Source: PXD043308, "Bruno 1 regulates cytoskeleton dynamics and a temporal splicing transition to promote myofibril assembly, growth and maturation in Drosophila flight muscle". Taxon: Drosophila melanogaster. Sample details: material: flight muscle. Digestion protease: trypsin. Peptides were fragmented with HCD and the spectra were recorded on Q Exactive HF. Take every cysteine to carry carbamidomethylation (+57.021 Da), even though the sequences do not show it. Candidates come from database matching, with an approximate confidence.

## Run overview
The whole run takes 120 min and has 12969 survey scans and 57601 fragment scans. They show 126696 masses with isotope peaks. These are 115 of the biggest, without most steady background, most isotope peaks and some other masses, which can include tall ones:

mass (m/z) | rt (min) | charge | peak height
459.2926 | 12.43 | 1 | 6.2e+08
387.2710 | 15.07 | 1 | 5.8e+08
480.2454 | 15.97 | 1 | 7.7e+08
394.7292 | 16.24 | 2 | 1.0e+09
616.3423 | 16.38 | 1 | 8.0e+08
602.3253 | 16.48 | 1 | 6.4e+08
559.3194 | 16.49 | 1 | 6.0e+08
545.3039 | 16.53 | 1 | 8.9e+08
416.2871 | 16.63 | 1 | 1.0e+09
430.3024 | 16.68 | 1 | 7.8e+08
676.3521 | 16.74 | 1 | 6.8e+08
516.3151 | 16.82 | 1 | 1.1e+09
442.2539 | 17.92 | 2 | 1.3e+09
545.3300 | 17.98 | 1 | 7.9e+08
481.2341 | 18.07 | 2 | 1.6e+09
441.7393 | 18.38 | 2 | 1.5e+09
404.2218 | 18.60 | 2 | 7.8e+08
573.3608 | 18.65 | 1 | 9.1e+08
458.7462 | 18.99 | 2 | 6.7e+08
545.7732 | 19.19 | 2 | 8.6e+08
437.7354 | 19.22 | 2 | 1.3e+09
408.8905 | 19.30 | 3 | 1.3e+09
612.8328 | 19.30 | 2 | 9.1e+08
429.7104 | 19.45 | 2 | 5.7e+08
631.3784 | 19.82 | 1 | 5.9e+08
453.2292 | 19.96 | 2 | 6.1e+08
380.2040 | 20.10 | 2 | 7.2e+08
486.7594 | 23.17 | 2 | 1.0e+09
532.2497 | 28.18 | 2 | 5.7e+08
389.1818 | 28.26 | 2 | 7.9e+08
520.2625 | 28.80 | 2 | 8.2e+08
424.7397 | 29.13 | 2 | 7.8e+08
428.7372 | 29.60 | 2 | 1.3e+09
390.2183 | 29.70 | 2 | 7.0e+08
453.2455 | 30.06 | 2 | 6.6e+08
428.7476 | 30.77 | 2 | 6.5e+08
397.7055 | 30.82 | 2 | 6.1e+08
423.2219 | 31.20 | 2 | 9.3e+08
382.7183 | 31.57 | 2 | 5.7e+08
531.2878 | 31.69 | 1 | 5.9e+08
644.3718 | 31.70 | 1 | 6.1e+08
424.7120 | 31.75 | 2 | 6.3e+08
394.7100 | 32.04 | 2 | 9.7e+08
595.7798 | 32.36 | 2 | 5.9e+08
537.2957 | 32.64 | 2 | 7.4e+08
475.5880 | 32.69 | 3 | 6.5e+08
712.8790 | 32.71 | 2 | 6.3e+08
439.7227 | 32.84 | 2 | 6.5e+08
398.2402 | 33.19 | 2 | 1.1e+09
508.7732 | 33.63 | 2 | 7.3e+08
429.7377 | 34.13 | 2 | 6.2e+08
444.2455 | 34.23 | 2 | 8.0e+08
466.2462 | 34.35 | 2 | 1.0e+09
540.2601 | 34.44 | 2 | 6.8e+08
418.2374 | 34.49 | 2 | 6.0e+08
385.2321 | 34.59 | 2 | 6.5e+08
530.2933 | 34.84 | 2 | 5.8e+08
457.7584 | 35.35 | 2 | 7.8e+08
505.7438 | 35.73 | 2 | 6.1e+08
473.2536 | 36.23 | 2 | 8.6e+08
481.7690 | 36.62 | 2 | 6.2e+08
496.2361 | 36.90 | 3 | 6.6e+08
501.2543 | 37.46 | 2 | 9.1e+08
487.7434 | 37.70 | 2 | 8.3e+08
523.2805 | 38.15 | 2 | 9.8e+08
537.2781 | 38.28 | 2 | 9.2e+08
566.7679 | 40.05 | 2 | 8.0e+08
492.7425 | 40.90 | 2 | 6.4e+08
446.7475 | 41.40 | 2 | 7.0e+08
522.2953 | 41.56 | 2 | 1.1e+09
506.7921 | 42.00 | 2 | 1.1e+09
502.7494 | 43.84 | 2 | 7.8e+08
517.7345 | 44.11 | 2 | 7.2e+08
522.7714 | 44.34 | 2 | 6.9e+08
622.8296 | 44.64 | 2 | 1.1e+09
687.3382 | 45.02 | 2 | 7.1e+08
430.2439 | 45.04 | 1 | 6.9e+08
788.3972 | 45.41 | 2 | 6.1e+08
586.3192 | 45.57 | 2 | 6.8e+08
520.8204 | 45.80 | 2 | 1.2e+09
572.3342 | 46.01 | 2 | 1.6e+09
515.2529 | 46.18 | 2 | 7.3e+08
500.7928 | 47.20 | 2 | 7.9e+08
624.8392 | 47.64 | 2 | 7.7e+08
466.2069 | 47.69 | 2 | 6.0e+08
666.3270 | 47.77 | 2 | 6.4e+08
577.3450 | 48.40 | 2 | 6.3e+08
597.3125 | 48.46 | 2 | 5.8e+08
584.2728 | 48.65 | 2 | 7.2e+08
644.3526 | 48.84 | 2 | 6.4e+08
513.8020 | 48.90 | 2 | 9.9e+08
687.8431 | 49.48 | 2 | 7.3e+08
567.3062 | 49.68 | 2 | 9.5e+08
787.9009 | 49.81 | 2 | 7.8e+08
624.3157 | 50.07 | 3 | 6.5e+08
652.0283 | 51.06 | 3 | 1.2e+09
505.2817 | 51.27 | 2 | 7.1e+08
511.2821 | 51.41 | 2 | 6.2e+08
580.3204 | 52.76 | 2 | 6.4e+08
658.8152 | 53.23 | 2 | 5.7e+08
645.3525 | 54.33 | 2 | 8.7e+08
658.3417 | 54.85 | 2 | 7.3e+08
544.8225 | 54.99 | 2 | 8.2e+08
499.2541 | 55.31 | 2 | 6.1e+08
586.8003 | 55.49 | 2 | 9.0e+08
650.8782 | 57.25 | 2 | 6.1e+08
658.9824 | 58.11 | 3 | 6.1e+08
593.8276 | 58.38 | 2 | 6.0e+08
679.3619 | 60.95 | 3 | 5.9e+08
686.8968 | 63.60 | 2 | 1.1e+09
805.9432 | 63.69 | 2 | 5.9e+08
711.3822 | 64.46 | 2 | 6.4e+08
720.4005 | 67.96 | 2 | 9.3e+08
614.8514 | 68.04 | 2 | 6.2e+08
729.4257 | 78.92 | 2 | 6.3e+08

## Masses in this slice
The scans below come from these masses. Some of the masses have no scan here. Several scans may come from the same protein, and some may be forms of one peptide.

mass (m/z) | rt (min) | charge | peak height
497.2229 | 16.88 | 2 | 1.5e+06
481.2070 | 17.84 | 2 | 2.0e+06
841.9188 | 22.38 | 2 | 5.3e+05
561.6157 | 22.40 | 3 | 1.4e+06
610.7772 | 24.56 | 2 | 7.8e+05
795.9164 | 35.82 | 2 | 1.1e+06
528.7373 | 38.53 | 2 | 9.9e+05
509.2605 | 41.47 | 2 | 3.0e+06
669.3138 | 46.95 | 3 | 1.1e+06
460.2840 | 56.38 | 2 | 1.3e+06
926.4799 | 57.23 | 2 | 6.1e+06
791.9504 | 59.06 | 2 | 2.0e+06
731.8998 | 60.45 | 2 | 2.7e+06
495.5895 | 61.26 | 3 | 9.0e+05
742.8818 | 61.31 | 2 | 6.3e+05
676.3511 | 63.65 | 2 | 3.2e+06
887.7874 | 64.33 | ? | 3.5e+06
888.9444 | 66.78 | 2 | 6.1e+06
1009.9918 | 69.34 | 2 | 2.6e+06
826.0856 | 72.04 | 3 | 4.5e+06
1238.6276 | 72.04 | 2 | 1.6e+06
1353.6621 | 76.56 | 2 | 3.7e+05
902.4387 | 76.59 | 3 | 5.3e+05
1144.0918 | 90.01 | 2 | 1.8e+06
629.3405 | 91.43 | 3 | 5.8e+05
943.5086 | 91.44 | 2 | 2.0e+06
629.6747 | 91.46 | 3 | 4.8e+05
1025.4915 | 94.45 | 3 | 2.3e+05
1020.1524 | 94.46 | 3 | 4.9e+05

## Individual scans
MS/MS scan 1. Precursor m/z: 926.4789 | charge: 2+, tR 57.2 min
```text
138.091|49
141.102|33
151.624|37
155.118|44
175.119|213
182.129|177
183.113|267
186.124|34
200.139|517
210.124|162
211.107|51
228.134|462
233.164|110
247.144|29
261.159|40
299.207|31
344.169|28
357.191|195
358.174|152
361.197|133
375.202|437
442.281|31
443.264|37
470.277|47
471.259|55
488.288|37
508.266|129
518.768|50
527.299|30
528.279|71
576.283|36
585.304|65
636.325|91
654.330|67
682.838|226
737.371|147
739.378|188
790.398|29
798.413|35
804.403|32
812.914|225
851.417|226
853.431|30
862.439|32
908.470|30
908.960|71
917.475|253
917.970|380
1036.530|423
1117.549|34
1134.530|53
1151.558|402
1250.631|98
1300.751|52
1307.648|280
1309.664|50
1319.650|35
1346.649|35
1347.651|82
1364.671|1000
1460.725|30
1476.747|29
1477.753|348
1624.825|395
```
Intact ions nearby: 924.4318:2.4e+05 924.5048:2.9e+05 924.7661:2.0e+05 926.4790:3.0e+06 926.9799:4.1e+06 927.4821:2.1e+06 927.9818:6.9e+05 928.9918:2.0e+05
Marked peaks: nothing assigned
Shortlist: no peptide assigned

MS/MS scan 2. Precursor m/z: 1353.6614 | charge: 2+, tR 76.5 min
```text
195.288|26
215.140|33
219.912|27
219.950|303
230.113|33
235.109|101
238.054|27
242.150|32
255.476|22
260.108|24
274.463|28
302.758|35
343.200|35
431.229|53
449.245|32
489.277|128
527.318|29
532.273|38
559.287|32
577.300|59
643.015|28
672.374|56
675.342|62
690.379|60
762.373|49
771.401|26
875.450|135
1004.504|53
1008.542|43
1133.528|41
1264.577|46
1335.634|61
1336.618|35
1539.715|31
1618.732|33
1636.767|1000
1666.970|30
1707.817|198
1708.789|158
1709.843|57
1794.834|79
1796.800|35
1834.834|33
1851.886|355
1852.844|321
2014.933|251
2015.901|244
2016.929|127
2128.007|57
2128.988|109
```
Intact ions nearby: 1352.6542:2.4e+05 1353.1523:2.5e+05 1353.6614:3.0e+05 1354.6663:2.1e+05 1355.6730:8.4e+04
Marked peaks: 489.277 y4+; 675.342 y6+; 762.373 y7+; 875.450 y8+; 1004.504 y9+; 1133.528 y10+; 1264.577 y11+; 1335.634 y12+; 1539.715 y14+; 1636.767 y15+; 1707.817 y16+; 1794.834 y17+; 1851.886 y18+; 2014.933 y19+; 2128.007 y20+; 235.109 b2+; 449.245 b4+; 577.300 b5+; 690.379 b6+; 1618.732 y15-H2O+; 1834.834 y18-NH3+; 431.229 b4-H2O+; 559.287 b5-H2O+; 672.374 b6-H2O+; 215.140 LT internal; 230.113 TQ internal; 242.150 QL internal; 343.200 LTQ internal
Shortlist:
1. YALTQLYGSAPGFAMEELSGESLNR selected as M+2 99%
From: SET and MYND domain containing, arthropod-specific, member 2 (SmydA-2, Q9VVV8)

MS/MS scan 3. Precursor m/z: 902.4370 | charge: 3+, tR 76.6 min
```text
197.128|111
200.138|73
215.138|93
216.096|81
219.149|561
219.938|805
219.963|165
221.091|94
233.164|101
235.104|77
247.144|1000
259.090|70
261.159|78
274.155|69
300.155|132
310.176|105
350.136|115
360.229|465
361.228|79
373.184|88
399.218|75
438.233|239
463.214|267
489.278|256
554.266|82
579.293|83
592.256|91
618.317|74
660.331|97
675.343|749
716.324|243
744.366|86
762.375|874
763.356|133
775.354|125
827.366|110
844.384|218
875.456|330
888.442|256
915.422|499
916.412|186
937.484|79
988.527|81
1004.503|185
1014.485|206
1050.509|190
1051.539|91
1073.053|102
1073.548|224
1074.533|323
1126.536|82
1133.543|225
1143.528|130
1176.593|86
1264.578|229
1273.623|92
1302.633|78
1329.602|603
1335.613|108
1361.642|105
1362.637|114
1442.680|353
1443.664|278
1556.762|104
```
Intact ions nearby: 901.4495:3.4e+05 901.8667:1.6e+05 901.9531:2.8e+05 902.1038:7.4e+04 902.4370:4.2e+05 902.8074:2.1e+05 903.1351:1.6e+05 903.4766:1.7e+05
Marked peaks: 489.278 y4+; 618.317 y5+; 675.343 y6+; 762.375 y7+; 875.456 y8+; 438.233 y8++; 1004.503 y9+; 1133.543 y10+; 1264.578 y11+; 1335.613 y12+; 235.104 b2+; 744.366 y7-H2O+; 216.096 GSA internal; 373.184 APGF internal
Shortlist:
1. YALTQLYGSAPGFAMEELSGESLNR selected as M+1 90%
From: SET and MYND domain containing, arthropod-specific, member 2 (SmydA-2, Q9VVV8)

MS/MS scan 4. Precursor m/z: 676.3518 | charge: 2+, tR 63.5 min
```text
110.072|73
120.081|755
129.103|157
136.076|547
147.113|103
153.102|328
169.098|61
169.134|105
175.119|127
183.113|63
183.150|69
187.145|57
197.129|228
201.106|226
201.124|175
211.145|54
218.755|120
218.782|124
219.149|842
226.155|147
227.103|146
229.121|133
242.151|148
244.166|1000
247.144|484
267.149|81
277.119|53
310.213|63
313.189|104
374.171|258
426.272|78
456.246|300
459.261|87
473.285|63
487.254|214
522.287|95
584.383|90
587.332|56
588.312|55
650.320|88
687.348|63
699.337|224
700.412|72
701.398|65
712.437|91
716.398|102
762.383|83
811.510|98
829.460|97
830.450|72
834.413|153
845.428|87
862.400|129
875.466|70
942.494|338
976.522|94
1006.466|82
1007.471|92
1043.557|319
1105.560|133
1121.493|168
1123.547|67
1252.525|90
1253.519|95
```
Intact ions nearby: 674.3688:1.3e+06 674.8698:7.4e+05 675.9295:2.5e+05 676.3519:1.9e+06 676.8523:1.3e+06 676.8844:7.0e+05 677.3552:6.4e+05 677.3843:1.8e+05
Marked peaks: 147.113 y1+; 244.166 y2+; 456.246 y4+; 716.398 y6+; 942.494 y8+; 1105.560 y9+; 247.144 b2+; 129.103 y1-H2O+; 226.155 y2-H2O+; 219.149 a2+; 183.150 LP-CO internal; 211.145 LP internal; 227.103 PE internal; 277.119 EF internal; 374.171 PEF internal; 487.254 PEFL internal; 699.337 PEFLPD internal; 120.081 imm(F); 136.076 imm(Y)
Shortlist:
1. FVYPEFLPDPK 99%
From: Large ribosomal subunit protein bL19m (mRpL19, Q9VHN6)

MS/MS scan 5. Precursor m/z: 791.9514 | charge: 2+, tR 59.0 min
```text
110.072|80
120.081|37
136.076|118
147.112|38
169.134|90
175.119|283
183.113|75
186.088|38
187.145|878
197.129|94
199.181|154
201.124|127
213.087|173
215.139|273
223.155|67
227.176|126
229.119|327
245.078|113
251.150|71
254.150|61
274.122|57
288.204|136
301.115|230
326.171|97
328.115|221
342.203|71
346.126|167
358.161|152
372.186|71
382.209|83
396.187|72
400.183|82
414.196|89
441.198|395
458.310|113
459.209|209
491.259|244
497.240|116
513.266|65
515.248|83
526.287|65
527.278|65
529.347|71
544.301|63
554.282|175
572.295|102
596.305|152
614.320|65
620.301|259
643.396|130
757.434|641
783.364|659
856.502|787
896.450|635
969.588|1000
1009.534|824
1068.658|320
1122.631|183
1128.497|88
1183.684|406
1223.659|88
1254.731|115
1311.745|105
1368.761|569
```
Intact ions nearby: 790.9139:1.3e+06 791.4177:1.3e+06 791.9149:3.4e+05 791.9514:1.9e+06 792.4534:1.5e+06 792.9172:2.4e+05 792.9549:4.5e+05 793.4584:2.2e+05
Marked peaks: 175.119 y1+; 288.204 y2+; 458.310 y4+; 529.347 y5+; 643.396 y6+; 757.434 y7+; 856.502 y8+; 969.588 y9+; 1068.658 y10+; 1183.684 y11+; 1254.731 y12+; 1311.745 y13+; 1368.761 y14+; 215.139 b2+; 515.248 b6+; 614.320 b7+; 197.129 b2-H2O+; 254.150 b3-H2O+; 382.209 b5-H2O+; 497.240 b6-H2O+; 596.305 b7-H2O+; 187.145 a2+; 186.088 NA internal; 199.181 II-CO internal; 227.176 II internal; 301.115 GGAD internal
Shortlist:
1. TLGGADVLVNNAGIIR 99%
From: GH01837p (FOHSDR, Q9VDC0)
Likely co-fragmented peptide: LDETIILYETSQR, 2+, precursor 790.91. Ions: 229.119 b2+; 358.161 b3+; 459.209 b4+; 491.259 y4+; 572.295 b5+; 620.301 y5+; 783.364 y6+; 896.450 y7+; 1009.534 y8+; 1223.659 y10+

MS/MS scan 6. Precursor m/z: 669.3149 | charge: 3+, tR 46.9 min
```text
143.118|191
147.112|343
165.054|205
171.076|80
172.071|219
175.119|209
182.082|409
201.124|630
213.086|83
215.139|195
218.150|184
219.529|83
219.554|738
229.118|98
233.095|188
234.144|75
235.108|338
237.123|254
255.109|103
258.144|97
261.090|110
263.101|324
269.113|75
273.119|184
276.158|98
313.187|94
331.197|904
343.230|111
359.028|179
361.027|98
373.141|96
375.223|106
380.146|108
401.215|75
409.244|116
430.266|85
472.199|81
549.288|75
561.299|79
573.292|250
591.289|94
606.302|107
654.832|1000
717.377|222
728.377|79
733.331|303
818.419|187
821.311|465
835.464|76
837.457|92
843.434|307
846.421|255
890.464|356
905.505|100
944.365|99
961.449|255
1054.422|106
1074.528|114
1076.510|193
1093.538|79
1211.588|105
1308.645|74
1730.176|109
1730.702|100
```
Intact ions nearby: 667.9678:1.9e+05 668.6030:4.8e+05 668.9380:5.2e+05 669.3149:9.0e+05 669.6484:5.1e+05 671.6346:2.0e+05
Marked peaks: 147.112 y1+; 218.150 y2+; 837.457 y8+; 1211.588 y12+; 606.302 y12++; 1308.645 y13+; 654.832 y13++; 172.071 b2+; 273.119 b3+; 201.124 y2-NH3+; 255.109 b3-H2O+; 380.146 TYD internal; 472.199 PN(+0.98)GTT internal
Shortlist:
1. GNTYDFPN(+0.98)GTTAHNSPLAK 75%
2. other 25%
From: NFU1 iron-sulfur cluster scaffold homolog, mitochondrial (CG32500, Q8SY96), if the peptide is right

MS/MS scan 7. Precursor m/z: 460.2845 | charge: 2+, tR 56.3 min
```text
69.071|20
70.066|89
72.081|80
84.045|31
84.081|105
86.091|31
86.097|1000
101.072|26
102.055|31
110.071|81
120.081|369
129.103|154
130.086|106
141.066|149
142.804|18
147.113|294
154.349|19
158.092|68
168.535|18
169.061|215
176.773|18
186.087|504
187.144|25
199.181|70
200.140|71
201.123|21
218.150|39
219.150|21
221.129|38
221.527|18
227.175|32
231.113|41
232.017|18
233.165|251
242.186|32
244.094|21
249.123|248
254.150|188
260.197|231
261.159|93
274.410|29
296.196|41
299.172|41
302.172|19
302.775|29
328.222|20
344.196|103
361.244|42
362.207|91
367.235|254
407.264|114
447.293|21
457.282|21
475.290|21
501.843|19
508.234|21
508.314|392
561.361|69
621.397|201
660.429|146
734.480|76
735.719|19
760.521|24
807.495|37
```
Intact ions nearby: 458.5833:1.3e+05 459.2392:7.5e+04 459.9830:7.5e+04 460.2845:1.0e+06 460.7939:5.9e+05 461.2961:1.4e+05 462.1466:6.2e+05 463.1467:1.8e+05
Marked peaks: 147.113 y1+; 260.197 y2+; 407.264 y3+; 508.314 y4+; 621.397 y5+; 734.480 y6+; 186.087 b2+; 299.172 b3+; 129.103 y1-H2O+; 130.086 y1-NH3+; 242.186 y2-H2O+; 169.061 b2-NH3+; 158.092 a2+; 199.181 LI-CO internal; 221.129 TF-CO internal; 227.175 LI internal; 231.113 TF-H2O internal; 233.165 FI-CO internal; 249.123 TF internal; 261.159 FI internal; 328.222 LIT internal; 344.196 ITF-H2O internal; 362.207 ITF internal; 475.290 LITF internal; 84.081 imm(K-NH3); 86.097 imm(L/I); 120.081 imm(F)
Shortlist:
1. ANLITFIK 99%
From: SET and MYND domain containing, arthropod-specific, member 2 (SmydA-2, Q9VVV8)

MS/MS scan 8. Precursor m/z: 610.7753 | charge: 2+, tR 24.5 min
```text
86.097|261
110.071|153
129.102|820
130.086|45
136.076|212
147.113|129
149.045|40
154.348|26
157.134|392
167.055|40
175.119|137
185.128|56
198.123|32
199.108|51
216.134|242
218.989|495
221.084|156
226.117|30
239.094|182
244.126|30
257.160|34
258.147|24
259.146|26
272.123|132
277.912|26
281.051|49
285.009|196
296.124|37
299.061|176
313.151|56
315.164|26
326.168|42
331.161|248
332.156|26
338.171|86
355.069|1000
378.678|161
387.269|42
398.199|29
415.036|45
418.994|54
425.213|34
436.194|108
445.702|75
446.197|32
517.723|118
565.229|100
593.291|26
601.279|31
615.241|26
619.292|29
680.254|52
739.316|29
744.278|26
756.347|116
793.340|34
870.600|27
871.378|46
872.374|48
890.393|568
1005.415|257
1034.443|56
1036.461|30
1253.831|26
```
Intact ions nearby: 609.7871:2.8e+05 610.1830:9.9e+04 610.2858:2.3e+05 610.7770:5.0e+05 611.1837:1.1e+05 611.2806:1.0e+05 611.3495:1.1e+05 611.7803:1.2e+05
Marked peaks: 147.113 y1+; 565.229 y4+; 680.254 y5+; 793.340 y6+; 890.393 y7+; 445.702 y7++; 1005.415 y8+; 216.134 b2+; 331.161 b3+; 129.102 y1-H2O+; 130.086 y1-NH3+; 258.147 y2-H2O+; 872.374 y7-H2O+; 198.123 b2-H2O+; 199.108 b2-NH3+; 313.151 b3-H2O+; 326.168 DPL internal; 615.241 PLDCE internal; 86.097 imm(L/I)
Shortlist:
1. SKDPLDCEEK 99%
From: SET and MYND domain containing, arthropod-specific, member 2 (SmydA-2, Q9VVV8)

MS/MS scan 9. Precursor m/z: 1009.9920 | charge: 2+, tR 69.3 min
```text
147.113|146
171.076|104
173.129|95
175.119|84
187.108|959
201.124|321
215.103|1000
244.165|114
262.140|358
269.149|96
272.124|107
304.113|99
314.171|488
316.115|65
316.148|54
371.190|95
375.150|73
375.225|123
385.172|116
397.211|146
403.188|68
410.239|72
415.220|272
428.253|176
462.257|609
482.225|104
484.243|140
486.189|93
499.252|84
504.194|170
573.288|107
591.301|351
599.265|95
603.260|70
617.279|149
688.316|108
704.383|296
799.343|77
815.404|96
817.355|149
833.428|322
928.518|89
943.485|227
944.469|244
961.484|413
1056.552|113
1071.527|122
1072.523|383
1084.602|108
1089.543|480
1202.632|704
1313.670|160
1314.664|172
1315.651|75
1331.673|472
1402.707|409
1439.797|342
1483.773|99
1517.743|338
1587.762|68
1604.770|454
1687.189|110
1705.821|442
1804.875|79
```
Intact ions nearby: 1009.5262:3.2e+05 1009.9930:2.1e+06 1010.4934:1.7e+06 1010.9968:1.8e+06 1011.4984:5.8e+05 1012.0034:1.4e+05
Marked peaks: 147.113 y1+; 262.140 y2+; 375.225 y3+; 462.257 y4+; 591.301 y5+; 704.383 y6+; 833.428 y7+; 961.484 y8+; 1089.543 y9+; 1202.632 y10+; 1331.673 y11+; 1402.707 y12+; 1517.743 y13+; 1604.770 y14+; 1705.821 y15+; 1804.875 y16+; 215.103 b2+; 314.171 b3+; 415.220 b4+; 617.279 b6+; 688.316 b7+; 817.355 b8+; 573.288 y5-H2O+; 1071.527 y9-H2O+; 1072.523 y9-NH3+; 1313.670 y11-H2O+; 397.211 b4-H2O+; 484.243 b5-H2O+; 599.265 b6-H2O+; 799.343 b8-H2O+; 187.108 a2+; 173.129 VT-CO internal; 201.124 VT internal; 304.113 TSD internal; 316.115 DAE internal; 371.190 ELQ internal; 375.150 TSDA internal; 499.252 ELQQ internal; 1314.664 y11-H2O+ isotope
Shortlist:
1. DVVTSDAELQQELESLDK 99%
From: SET and MYND domain containing, arthropod-specific, member 2 (SmydA-2, Q9VVV8)

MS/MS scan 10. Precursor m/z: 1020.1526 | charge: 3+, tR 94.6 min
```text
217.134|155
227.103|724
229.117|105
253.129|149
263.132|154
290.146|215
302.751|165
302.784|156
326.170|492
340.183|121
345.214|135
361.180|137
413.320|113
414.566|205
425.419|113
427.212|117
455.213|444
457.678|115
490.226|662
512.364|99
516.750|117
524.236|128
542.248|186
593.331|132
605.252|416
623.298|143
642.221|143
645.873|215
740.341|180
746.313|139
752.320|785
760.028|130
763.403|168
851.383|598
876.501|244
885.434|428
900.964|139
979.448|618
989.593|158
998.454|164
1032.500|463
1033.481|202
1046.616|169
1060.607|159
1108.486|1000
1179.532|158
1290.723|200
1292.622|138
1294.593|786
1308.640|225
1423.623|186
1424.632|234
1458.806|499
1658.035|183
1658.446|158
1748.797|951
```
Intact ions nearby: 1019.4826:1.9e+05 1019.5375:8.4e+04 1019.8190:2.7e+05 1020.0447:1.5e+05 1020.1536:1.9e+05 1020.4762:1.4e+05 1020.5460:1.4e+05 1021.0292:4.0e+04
Marked peaks: 290.146 y2+; 361.180 y3+; 490.226 y4+; 605.252 y5+; 752.320 y6+; 851.383 y7+; 979.448 y8+; 1108.486 y9+; 1294.593 y11+; 1423.623 y12+; 1748.797 y15+; 1032.500 b9+; 1308.640 b11+; 253.129 b3-H2O+; 740.341 b7-NH3+; 227.103 PE internal; 229.117 EV internal; 326.170 PEV internal; 455.213 PEVE internal; 542.248 PEVES internal; 1424.632 y12+ isotope
Shortlist:
1. NGVQNMLQFYIPEVESVEQVFDEADR selected as M+2 99%
From: NFU1 iron-sulfur cluster scaffold homolog, mitochondrial (CG32500, Q8SY96)

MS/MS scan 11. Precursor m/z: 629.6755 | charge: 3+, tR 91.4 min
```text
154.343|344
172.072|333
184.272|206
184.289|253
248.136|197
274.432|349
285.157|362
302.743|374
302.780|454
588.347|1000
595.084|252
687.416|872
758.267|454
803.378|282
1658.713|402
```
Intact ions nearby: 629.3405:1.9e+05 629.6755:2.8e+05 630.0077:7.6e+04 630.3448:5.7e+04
Marked peaks: 588.347 y5+; 687.416 y6+; 172.072 b2+; 285.157 b3+
Shortlist:
1. GNLLIDMEEALVTQALR selected as M+1 90%
From: SET and MYND domain containing, arthropod-specific, member 2 (SmydA-2, Q9VVV8)

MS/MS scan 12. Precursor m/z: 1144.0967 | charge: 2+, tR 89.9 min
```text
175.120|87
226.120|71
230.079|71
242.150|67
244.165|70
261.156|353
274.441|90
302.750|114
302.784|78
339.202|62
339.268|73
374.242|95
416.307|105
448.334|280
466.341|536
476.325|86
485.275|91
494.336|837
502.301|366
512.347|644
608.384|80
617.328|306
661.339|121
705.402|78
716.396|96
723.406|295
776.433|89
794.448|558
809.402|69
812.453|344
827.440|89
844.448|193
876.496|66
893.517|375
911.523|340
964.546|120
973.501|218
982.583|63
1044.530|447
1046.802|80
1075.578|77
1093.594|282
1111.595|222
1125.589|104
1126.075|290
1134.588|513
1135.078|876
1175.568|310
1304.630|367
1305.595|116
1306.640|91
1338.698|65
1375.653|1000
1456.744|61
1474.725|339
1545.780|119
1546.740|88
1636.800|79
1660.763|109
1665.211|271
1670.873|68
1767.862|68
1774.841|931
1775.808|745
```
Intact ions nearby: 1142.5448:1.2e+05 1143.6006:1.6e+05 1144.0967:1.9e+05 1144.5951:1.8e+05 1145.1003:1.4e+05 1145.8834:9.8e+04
Marked peaks: nothing assigned
Shortlist: no peptide assigned

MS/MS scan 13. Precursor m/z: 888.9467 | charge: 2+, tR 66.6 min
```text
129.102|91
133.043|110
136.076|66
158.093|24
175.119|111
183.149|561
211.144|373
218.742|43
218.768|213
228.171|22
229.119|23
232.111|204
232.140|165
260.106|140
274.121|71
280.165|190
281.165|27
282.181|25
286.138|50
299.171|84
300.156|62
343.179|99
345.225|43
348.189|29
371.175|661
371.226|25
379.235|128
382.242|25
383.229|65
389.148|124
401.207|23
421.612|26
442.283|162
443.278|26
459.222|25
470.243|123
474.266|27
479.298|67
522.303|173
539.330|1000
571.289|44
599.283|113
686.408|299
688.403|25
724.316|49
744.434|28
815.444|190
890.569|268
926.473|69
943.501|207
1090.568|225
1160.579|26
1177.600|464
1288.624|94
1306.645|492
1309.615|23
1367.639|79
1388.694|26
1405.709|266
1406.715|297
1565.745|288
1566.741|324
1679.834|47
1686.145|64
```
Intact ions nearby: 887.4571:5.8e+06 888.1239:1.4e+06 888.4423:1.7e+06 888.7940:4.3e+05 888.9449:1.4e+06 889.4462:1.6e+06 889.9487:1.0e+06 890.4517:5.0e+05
Marked peaks: nothing assigned
Shortlist: none found

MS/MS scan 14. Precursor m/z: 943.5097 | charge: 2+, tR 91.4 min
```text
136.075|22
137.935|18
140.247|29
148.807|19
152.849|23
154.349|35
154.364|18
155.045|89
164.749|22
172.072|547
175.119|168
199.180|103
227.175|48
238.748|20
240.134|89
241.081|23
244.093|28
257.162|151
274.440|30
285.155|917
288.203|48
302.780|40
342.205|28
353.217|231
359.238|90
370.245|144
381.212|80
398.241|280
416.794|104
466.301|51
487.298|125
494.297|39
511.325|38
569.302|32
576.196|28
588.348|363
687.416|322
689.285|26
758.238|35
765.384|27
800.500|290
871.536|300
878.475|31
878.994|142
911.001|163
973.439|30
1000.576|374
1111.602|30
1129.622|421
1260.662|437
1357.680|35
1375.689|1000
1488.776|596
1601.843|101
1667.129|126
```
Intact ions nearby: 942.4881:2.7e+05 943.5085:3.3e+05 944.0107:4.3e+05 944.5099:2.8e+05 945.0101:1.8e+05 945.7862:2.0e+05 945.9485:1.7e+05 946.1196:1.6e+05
Marked peaks: 175.119 y1+; 288.203 y2+; 359.238 y3+; 487.298 y4+; 588.348 y5+; 687.416 y6+; 800.500 y7+; 871.536 y8+; 1000.576 y9+; 1129.622 y10+; 1260.662 y11+; 1375.689 y12+; 1488.776 y13+; 1601.843 y14+; 172.072 b2+; 285.155 b3+; 398.241 b4+; 511.325 b5+; 1111.602 y10-H2O+; 1357.680 y12-H2O+; 155.045 b2-NH3+; 381.212 b4-NH3+; 494.297 b5-NH3+; 257.162 a3+; 370.245 a4+; 199.180 LL-CO internal; 227.175 LL internal; 342.205 LID internal
Shortlist:
1. GNLLIDMEEALVTQALR 99%
From: SET and MYND domain containing, arthropod-specific, member 2 (SmydA-2, Q9VVV8)

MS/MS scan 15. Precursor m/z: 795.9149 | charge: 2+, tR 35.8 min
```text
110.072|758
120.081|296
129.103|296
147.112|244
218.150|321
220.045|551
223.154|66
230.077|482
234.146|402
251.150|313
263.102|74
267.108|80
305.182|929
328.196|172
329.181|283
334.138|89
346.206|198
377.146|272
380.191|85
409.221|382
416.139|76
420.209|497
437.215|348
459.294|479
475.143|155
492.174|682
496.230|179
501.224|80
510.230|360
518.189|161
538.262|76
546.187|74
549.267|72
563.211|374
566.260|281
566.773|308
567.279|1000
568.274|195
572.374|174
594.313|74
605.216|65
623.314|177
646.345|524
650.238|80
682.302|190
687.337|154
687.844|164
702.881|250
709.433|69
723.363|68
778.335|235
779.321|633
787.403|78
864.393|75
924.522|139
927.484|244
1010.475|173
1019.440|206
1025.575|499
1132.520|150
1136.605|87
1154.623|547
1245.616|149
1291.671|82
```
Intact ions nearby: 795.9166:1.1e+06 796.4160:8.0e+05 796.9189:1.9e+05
Marked peaks: 147.112 y1+; 218.150 y2+; 346.206 y3+; 459.294 y4+; 572.374 y5+; 709.433 y6+; 924.522 y8+; 1025.575 y9+; 1154.623 y10+; 1291.671 y11+; 646.345 y11++; 702.881 y12++; 437.215 b4+; 566.260 b5+; 1019.440 b9+; 510.230 b9++; 1132.520 b10+; 566.773 b10++; 1245.616 b11+; 623.314 b11++; 687.337 b12++; 129.103 y1-H2O+; 328.196 y3-H2O+; 329.181 y3-NH3+; 1136.605 y10-H2O+; 864.393 b8-H2O+; 501.224 b9-H2O++; 409.221 a4+; 538.262 a5+; 787.403 precursor-NH3++; 223.154 LH-CO internal; 251.150 LH internal; 267.108 HE internal; 380.191 LHE internal; 110.072 imm(H); 687.844 b12++ isotope
Shortlist:
1. ADLHETNTHILQAK 99%
From: SET and MYND domain containing, arthropod-specific, member 2 (SmydA-2, Q9VVV8)

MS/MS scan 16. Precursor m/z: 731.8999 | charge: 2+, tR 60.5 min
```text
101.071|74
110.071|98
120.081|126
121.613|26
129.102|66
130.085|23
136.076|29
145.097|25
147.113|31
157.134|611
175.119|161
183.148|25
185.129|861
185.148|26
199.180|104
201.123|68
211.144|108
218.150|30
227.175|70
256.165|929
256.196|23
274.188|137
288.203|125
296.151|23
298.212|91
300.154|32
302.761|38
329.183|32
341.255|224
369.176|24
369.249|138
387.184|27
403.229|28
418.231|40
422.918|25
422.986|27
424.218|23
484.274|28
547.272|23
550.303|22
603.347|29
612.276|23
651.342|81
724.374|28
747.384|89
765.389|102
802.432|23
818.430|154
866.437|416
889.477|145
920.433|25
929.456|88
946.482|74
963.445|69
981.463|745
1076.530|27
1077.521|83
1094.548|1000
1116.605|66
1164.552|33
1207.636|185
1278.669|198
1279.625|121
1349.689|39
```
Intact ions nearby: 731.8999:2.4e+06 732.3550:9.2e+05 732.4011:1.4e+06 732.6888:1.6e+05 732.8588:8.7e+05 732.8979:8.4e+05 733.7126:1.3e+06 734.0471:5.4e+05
Marked peaks: 175.119 y1+; 274.188 y2+; 403.229 y3+; 550.303 y4+; 651.342 y5+; 765.389 y6+; 866.437 y7+; 981.463 y8+; 1094.548 y9+; 1207.636 y10+; 1278.669 y11+; 185.129 b2+; 256.165 b3+; 369.249 b4+; 747.384 y6-H2O+; 963.445 y8-H2O+; 1076.530 y9-H2O+; 1077.521 y9-NH3+; 157.134 a2+; 341.255 a4+; 199.180 IL-CO internal; 227.175 IL internal; 298.212 AIL internal; 120.081 imm(F)
Shortlist:
1. IAAILDTNTFEVR 99%
From: SET and MYND domain containing, arthropod-specific, member 2 (SmydA-2, Q9VVV8)
Likely co-fragmented peptide: ALDSMQASLEAEAK, 2+, precursor 732.35. Ions: 147.113 y1+; 218.150 y2+; 300.154 b3+; 418.231 y4+; 547.272 y5+; 818.430 y8+; 946.482 y9+; 1164.552 y11+

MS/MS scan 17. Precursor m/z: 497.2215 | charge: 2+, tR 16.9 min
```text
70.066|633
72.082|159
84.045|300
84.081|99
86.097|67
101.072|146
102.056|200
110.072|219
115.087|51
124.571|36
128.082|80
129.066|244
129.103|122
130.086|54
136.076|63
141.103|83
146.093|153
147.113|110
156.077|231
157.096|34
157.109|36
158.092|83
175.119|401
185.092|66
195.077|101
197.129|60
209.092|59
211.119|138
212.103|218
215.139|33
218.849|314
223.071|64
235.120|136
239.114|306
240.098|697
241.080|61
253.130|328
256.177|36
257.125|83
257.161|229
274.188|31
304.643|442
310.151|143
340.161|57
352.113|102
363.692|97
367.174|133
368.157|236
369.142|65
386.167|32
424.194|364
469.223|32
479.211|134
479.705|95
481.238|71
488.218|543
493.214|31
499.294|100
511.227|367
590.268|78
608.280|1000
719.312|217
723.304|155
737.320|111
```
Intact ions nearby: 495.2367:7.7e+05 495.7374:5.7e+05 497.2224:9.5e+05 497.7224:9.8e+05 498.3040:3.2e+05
Marked peaks: 156.077 y1+; 253.130 y2+; 310.151 y3+; 367.174 y4+; 424.194 y5+; 511.227 y6+; 608.280 y7+; 304.643 y7++; 737.320 y8+; 257.125 b2+; 386.167 b3+; 235.120 y2-H2O+; 493.214 y6-H2O+; 590.268 y7-H2O+; 719.312 y8-H2O+; 239.114 b2-H2O+; 240.098 b2-NH3+; 368.157 b3-H2O+; 369.142 b3-NH3+; 723.304 b8-H2O+; 101.072 a1+; 488.218 precursor-H2O++; 157.096 PS-CO internal; 185.092 PS internal; 212.103 GGP internal; 70.066 imm(P); 84.045 imm(E-H2O); 102.056 imm(E); 110.072 imm(H)
Shortlist:
1. QQEPSGGGPH 99%
From: NFU1 iron-sulfur cluster scaffold homolog, mitochondrial (CG32500, Q8SY96)

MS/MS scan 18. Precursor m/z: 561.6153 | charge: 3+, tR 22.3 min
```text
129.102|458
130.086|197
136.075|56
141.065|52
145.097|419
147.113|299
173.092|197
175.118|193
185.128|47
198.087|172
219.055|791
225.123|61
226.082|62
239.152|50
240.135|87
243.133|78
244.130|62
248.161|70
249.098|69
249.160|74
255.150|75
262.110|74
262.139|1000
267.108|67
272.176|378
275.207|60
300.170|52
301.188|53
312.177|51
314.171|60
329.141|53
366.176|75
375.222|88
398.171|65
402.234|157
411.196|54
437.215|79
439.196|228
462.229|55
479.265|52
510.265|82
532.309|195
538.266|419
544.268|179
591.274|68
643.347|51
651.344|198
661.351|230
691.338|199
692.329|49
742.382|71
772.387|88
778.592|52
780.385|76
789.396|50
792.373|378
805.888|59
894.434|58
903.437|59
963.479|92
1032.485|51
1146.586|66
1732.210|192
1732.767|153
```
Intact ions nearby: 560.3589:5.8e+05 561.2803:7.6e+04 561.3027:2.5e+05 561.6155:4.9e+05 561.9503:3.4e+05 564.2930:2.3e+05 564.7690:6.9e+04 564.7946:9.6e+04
Marked peaks: 147.113 y1+; 275.207 y2+; 532.309 y4+; 661.351 y5+; 789.396 y6+; 903.437 y7+; 1032.485 y8+; 173.092 b2+; 439.196 b4+; 538.266 b5+; 651.344 b6+; 780.385 b7+; 894.434 b8+; 129.102 y1-H2O+; 130.086 y1-NH3+; 643.347 y5-H2O+; 772.387 y6-NH3+; 145.097 a2+; 411.196 a4+; 510.265 a5+; 366.176 EHV internal; 437.215 AEHV internal
Shortlist:
1. TAEHVIENQEEQKK 99%
From: Large ribosomal subunit protein bL19m (mRpL19, Q9VHN6)

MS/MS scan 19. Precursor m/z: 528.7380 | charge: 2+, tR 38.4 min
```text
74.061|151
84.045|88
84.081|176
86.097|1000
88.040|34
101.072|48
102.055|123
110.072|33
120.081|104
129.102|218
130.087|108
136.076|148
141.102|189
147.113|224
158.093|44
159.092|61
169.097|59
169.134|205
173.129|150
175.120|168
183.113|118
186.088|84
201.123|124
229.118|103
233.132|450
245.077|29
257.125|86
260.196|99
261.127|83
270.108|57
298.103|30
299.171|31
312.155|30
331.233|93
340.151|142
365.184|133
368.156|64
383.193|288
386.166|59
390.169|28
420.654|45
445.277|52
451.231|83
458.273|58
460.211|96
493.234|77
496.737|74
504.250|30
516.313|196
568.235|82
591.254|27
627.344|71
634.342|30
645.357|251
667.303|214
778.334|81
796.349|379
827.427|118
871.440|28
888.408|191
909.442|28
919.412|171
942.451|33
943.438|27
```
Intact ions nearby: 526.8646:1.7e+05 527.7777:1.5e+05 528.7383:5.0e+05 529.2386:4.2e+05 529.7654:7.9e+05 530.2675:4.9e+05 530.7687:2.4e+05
Marked peaks: 175.120 y1+; 451.231 y3+; 667.303 y5+; 796.349 y6+; 909.442 y7+; 261.127 b2+; 390.169 b3+; 158.093 y1-NH3+; 778.334 y6-H2O+; 233.132 a2+; 496.737 precursor-CH4SO++; 84.045 imm(E-H2O); 86.097 imm(L/I); 102.055 imm(E); 120.081 imm(F)
Shortlist:
1. M(+15.99)IESEFER 99%
From: NFU1 iron-sulfur cluster scaffold homolog, mitochondrial (CG32500, Q8SY96)

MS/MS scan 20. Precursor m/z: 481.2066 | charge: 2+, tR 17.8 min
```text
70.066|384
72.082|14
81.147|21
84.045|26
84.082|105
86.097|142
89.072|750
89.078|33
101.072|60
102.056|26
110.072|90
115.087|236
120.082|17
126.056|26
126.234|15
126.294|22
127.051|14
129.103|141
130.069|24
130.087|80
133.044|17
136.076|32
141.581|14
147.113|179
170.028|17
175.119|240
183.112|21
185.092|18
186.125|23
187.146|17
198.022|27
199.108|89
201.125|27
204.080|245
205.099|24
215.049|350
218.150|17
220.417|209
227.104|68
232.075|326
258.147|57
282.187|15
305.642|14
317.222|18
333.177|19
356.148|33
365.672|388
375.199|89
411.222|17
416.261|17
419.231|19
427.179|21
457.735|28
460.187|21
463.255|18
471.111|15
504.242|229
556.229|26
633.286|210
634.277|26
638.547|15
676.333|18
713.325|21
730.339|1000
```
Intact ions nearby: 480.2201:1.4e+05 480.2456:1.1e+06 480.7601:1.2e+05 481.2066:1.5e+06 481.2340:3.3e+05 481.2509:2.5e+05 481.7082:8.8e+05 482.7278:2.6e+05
Marked peaks: 175.119 y1+; 375.199 y3+; 504.242 y4+; 633.286 y5+; 730.339 y6+; 365.672 y6++; 232.075 b2+; 204.080 a2+; 199.108 PE-CO internal; 227.104 PE internal; 356.148 PEE internal; 556.229 PEEAE internal; 70.066 imm(P); 84.045 imm(E-H2O); 102.056 imm(E); 133.044 imm(C(cam))
Shortlist:
1. ACPEEAER 99%
From: CCHC-type zinc finger nucleic acid binding protein (CNBP, Q8T8R1)

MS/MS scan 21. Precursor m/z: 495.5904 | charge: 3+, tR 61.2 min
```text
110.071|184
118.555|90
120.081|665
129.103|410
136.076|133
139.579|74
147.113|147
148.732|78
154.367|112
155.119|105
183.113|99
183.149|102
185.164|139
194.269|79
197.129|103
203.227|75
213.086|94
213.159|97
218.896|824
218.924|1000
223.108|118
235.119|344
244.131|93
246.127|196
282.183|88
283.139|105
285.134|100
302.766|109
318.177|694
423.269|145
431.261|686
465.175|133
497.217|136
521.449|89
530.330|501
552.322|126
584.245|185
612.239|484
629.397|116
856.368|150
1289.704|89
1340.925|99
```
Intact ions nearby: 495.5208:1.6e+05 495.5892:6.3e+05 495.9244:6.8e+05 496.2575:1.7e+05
Marked peaks: 147.113 y1+; 318.177 y3+; 431.261 y4+; 530.330 y5+; 629.397 y6+; 213.086 b2+; 465.175 b4+; 612.239 b5+; 856.368 b7+; 129.103 y1-H2O+; 244.131 y2-NH3+; 584.245 a5+; 185.164 VL-CO internal; 213.159 VL internal; 285.134 HF internal; 497.217 PDHF internal; 110.071 imm(H); 120.081 imm(F)
Shortlist:
1. DPDHFPFVVLGNK 99%
From: Ras-related protein Rab7 (Rab7, O76742)

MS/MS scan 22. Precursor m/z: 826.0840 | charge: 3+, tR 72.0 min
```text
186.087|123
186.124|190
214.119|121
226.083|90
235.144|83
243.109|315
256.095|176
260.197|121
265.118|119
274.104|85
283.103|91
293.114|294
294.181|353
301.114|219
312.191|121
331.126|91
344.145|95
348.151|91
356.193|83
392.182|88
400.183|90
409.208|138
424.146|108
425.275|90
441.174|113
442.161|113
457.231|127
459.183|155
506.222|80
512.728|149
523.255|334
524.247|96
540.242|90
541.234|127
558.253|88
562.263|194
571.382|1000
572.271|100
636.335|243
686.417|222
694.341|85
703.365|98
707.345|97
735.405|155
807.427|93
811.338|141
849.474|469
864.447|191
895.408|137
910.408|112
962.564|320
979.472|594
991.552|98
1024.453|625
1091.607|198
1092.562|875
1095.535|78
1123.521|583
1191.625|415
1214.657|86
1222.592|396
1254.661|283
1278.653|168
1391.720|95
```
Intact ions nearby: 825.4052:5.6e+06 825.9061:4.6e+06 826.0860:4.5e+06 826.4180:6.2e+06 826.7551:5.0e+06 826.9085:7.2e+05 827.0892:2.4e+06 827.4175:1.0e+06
Marked peaks: 260.197 y2+; 571.382 y5+; 686.417 y6+; 849.474 y7+; 962.564 y8+; 1091.607 y9+; 1254.661 y10+; 214.119 b2+; 707.345 b6+; 895.408 b8+; 1024.453 b9+; 512.728 b9++; 1123.521 b10+; 562.263 b10++; 1222.592 b11+; 186.124 a2+; 312.191 PTI internal; 392.182 VYE internal; 425.275 PTIL internal
Shortlist:
1. NVIDHQGMEVVYELYDPTILK 99%
From: Large ribosomal subunit protein bL19m (mRpL19, Q9VHN6)
Likely co-fragmented peptide: GTDGQVIDEVINDFK, 2+, precursor 825.40. Ions: 274.104 b3+; 294.181 y2+; 331.126 b4+; 409.208 y3+; 459.183 b5+; 523.255 y4+; 558.253 b6+; 636.335 y5+; 735.405 y6+; 864.447 y7+; 979.472 y8+; 1092.562 y9+; 1191.625 y10+

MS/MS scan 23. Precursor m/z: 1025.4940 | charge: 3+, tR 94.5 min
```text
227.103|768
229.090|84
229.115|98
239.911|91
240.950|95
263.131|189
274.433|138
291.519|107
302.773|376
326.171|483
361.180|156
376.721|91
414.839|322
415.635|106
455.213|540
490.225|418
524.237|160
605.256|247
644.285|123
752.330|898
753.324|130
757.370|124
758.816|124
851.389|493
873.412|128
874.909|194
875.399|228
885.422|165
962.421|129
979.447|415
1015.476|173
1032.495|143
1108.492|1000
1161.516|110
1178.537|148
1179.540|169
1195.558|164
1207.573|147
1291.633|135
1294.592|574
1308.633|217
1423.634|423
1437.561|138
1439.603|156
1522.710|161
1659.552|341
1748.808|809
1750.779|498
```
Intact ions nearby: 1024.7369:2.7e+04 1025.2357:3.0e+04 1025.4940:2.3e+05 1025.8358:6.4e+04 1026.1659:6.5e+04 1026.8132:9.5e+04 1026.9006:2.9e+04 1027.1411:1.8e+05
Marked peaks: 361.180 y3+; 490.225 y4+; 605.256 y5+; 752.330 y6+; 851.389 y7+; 979.447 y8+; 1108.492 y9+; 1207.573 y10+; 1294.592 y11+; 1423.634 y12+; 1522.710 y13+; 644.285 b6+; 757.370 b7+; 885.422 b8+; 1032.495 b9+; 1195.558 b10+; 1308.633 b11+; 962.421 y8-NH3+; 1015.476 b9-NH3+; 1178.537 b10-NH3+; 1291.633 b11-NH3+; 1179.540 b10-NH3+ isotope
Shortlist:
1. NGVQNMLQFYIP(+15.99)EVESVEQVFDEADR selected as M+2 90%
From: NFU1 iron-sulfur cluster scaffold homolog, mitochondrial (CG32500, Q8SY96)

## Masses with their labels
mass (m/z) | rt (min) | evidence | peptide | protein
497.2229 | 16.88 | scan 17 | QQEPSGGGPH | CG32500
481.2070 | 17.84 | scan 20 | ACPEEAER | CNBP
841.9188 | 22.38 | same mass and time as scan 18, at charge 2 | TAEHVIENQEEQKK | mRpL19
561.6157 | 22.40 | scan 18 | TAEHVIENQEEQKK | mRpL19
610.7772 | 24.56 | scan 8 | SKDPLDCEEK | SmydA-2
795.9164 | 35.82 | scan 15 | ADLHETNTHILQAK | SmydA-2
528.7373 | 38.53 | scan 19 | M(+15.99)IESEFER | CG32500
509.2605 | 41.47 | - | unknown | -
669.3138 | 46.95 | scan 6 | GNTYDFPN(+0.98)GTTAHNSPLAK (uncertain) | CG32500, if the peptide is right
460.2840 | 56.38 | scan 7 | ANLITFIK | SmydA-2
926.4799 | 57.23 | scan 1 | unknown | -
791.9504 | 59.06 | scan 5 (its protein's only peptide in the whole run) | TLGGADVLVNNAGIIR | FOHSDR (rests on one peptide)
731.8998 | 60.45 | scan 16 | IAAILDTNTFEVR | SmydA-2
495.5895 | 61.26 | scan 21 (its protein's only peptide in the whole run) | DPDHFPFVVLGNK | Rab7 (rests on one peptide)
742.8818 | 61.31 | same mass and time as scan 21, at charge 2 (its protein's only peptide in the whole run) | DPDHFPFVVLGNK | Rab7 (rests on one peptide)
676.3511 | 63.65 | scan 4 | FVYPEFLPDPK | mRpL19
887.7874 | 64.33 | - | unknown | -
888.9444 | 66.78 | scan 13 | unknown | -
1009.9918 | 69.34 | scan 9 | DVVTSDAELQQELESLDK | SmydA-2
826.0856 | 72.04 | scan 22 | NVIDHQGMEVVYELYDPTILK | mRpL19
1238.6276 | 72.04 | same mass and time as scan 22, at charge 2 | NVIDHQGMEVVYELYDPTILK | mRpL19
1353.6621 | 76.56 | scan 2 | YALTQLYGSAPGFAMEELSGESLNR selected as M+2 | SmydA-2
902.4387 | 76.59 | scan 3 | YALTQLYGSAPGFAMEELSGESLNR selected as M+1 | SmydA-2
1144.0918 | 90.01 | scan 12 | unknown | -
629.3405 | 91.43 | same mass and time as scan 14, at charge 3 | GNLLIDMEEALVTQALR | SmydA-2
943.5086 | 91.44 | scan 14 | GNLLIDMEEALVTQALR | SmydA-2
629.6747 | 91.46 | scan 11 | GNLLIDMEEALVTQALR selected as M+1 | SmydA-2
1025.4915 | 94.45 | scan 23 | NGVQNMLQFYIP(+15.99)EVESVEQVFDEADR selected as M+2 | CG32500
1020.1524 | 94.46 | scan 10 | NGVQNMLQFYIPEVESVEQVFDEADR selected as M+2 | CG32500

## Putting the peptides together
- Scans 2, 3, 7, 8, 9, 11, 14, 15 and 16: 7 peptides of SET and MYND domain containing, arthropod-specific, member 2 (SmydA-2, Q9VVV8). These scans cover residues 202-209, 225-237, 366-383, 398-436 and 460-486 of its 530 residues.
- Scans 4, 18 and 22: 3 peptides of Large ribosomal subunit protein bL19m (mRpL19, Q9VHN6). These scans cover residues 28-41, 64-74 and 144-164 of its 306 residues.
- Scans 10, 17, 19 and 23: 3 peptides of NFU1 iron-sulfur cluster scaffold homolog, mitochondrial (CG32500, Q8SY96). These scans cover residues 231-264 and 274-283 of its 283 residues. Scan 6 may belong here too.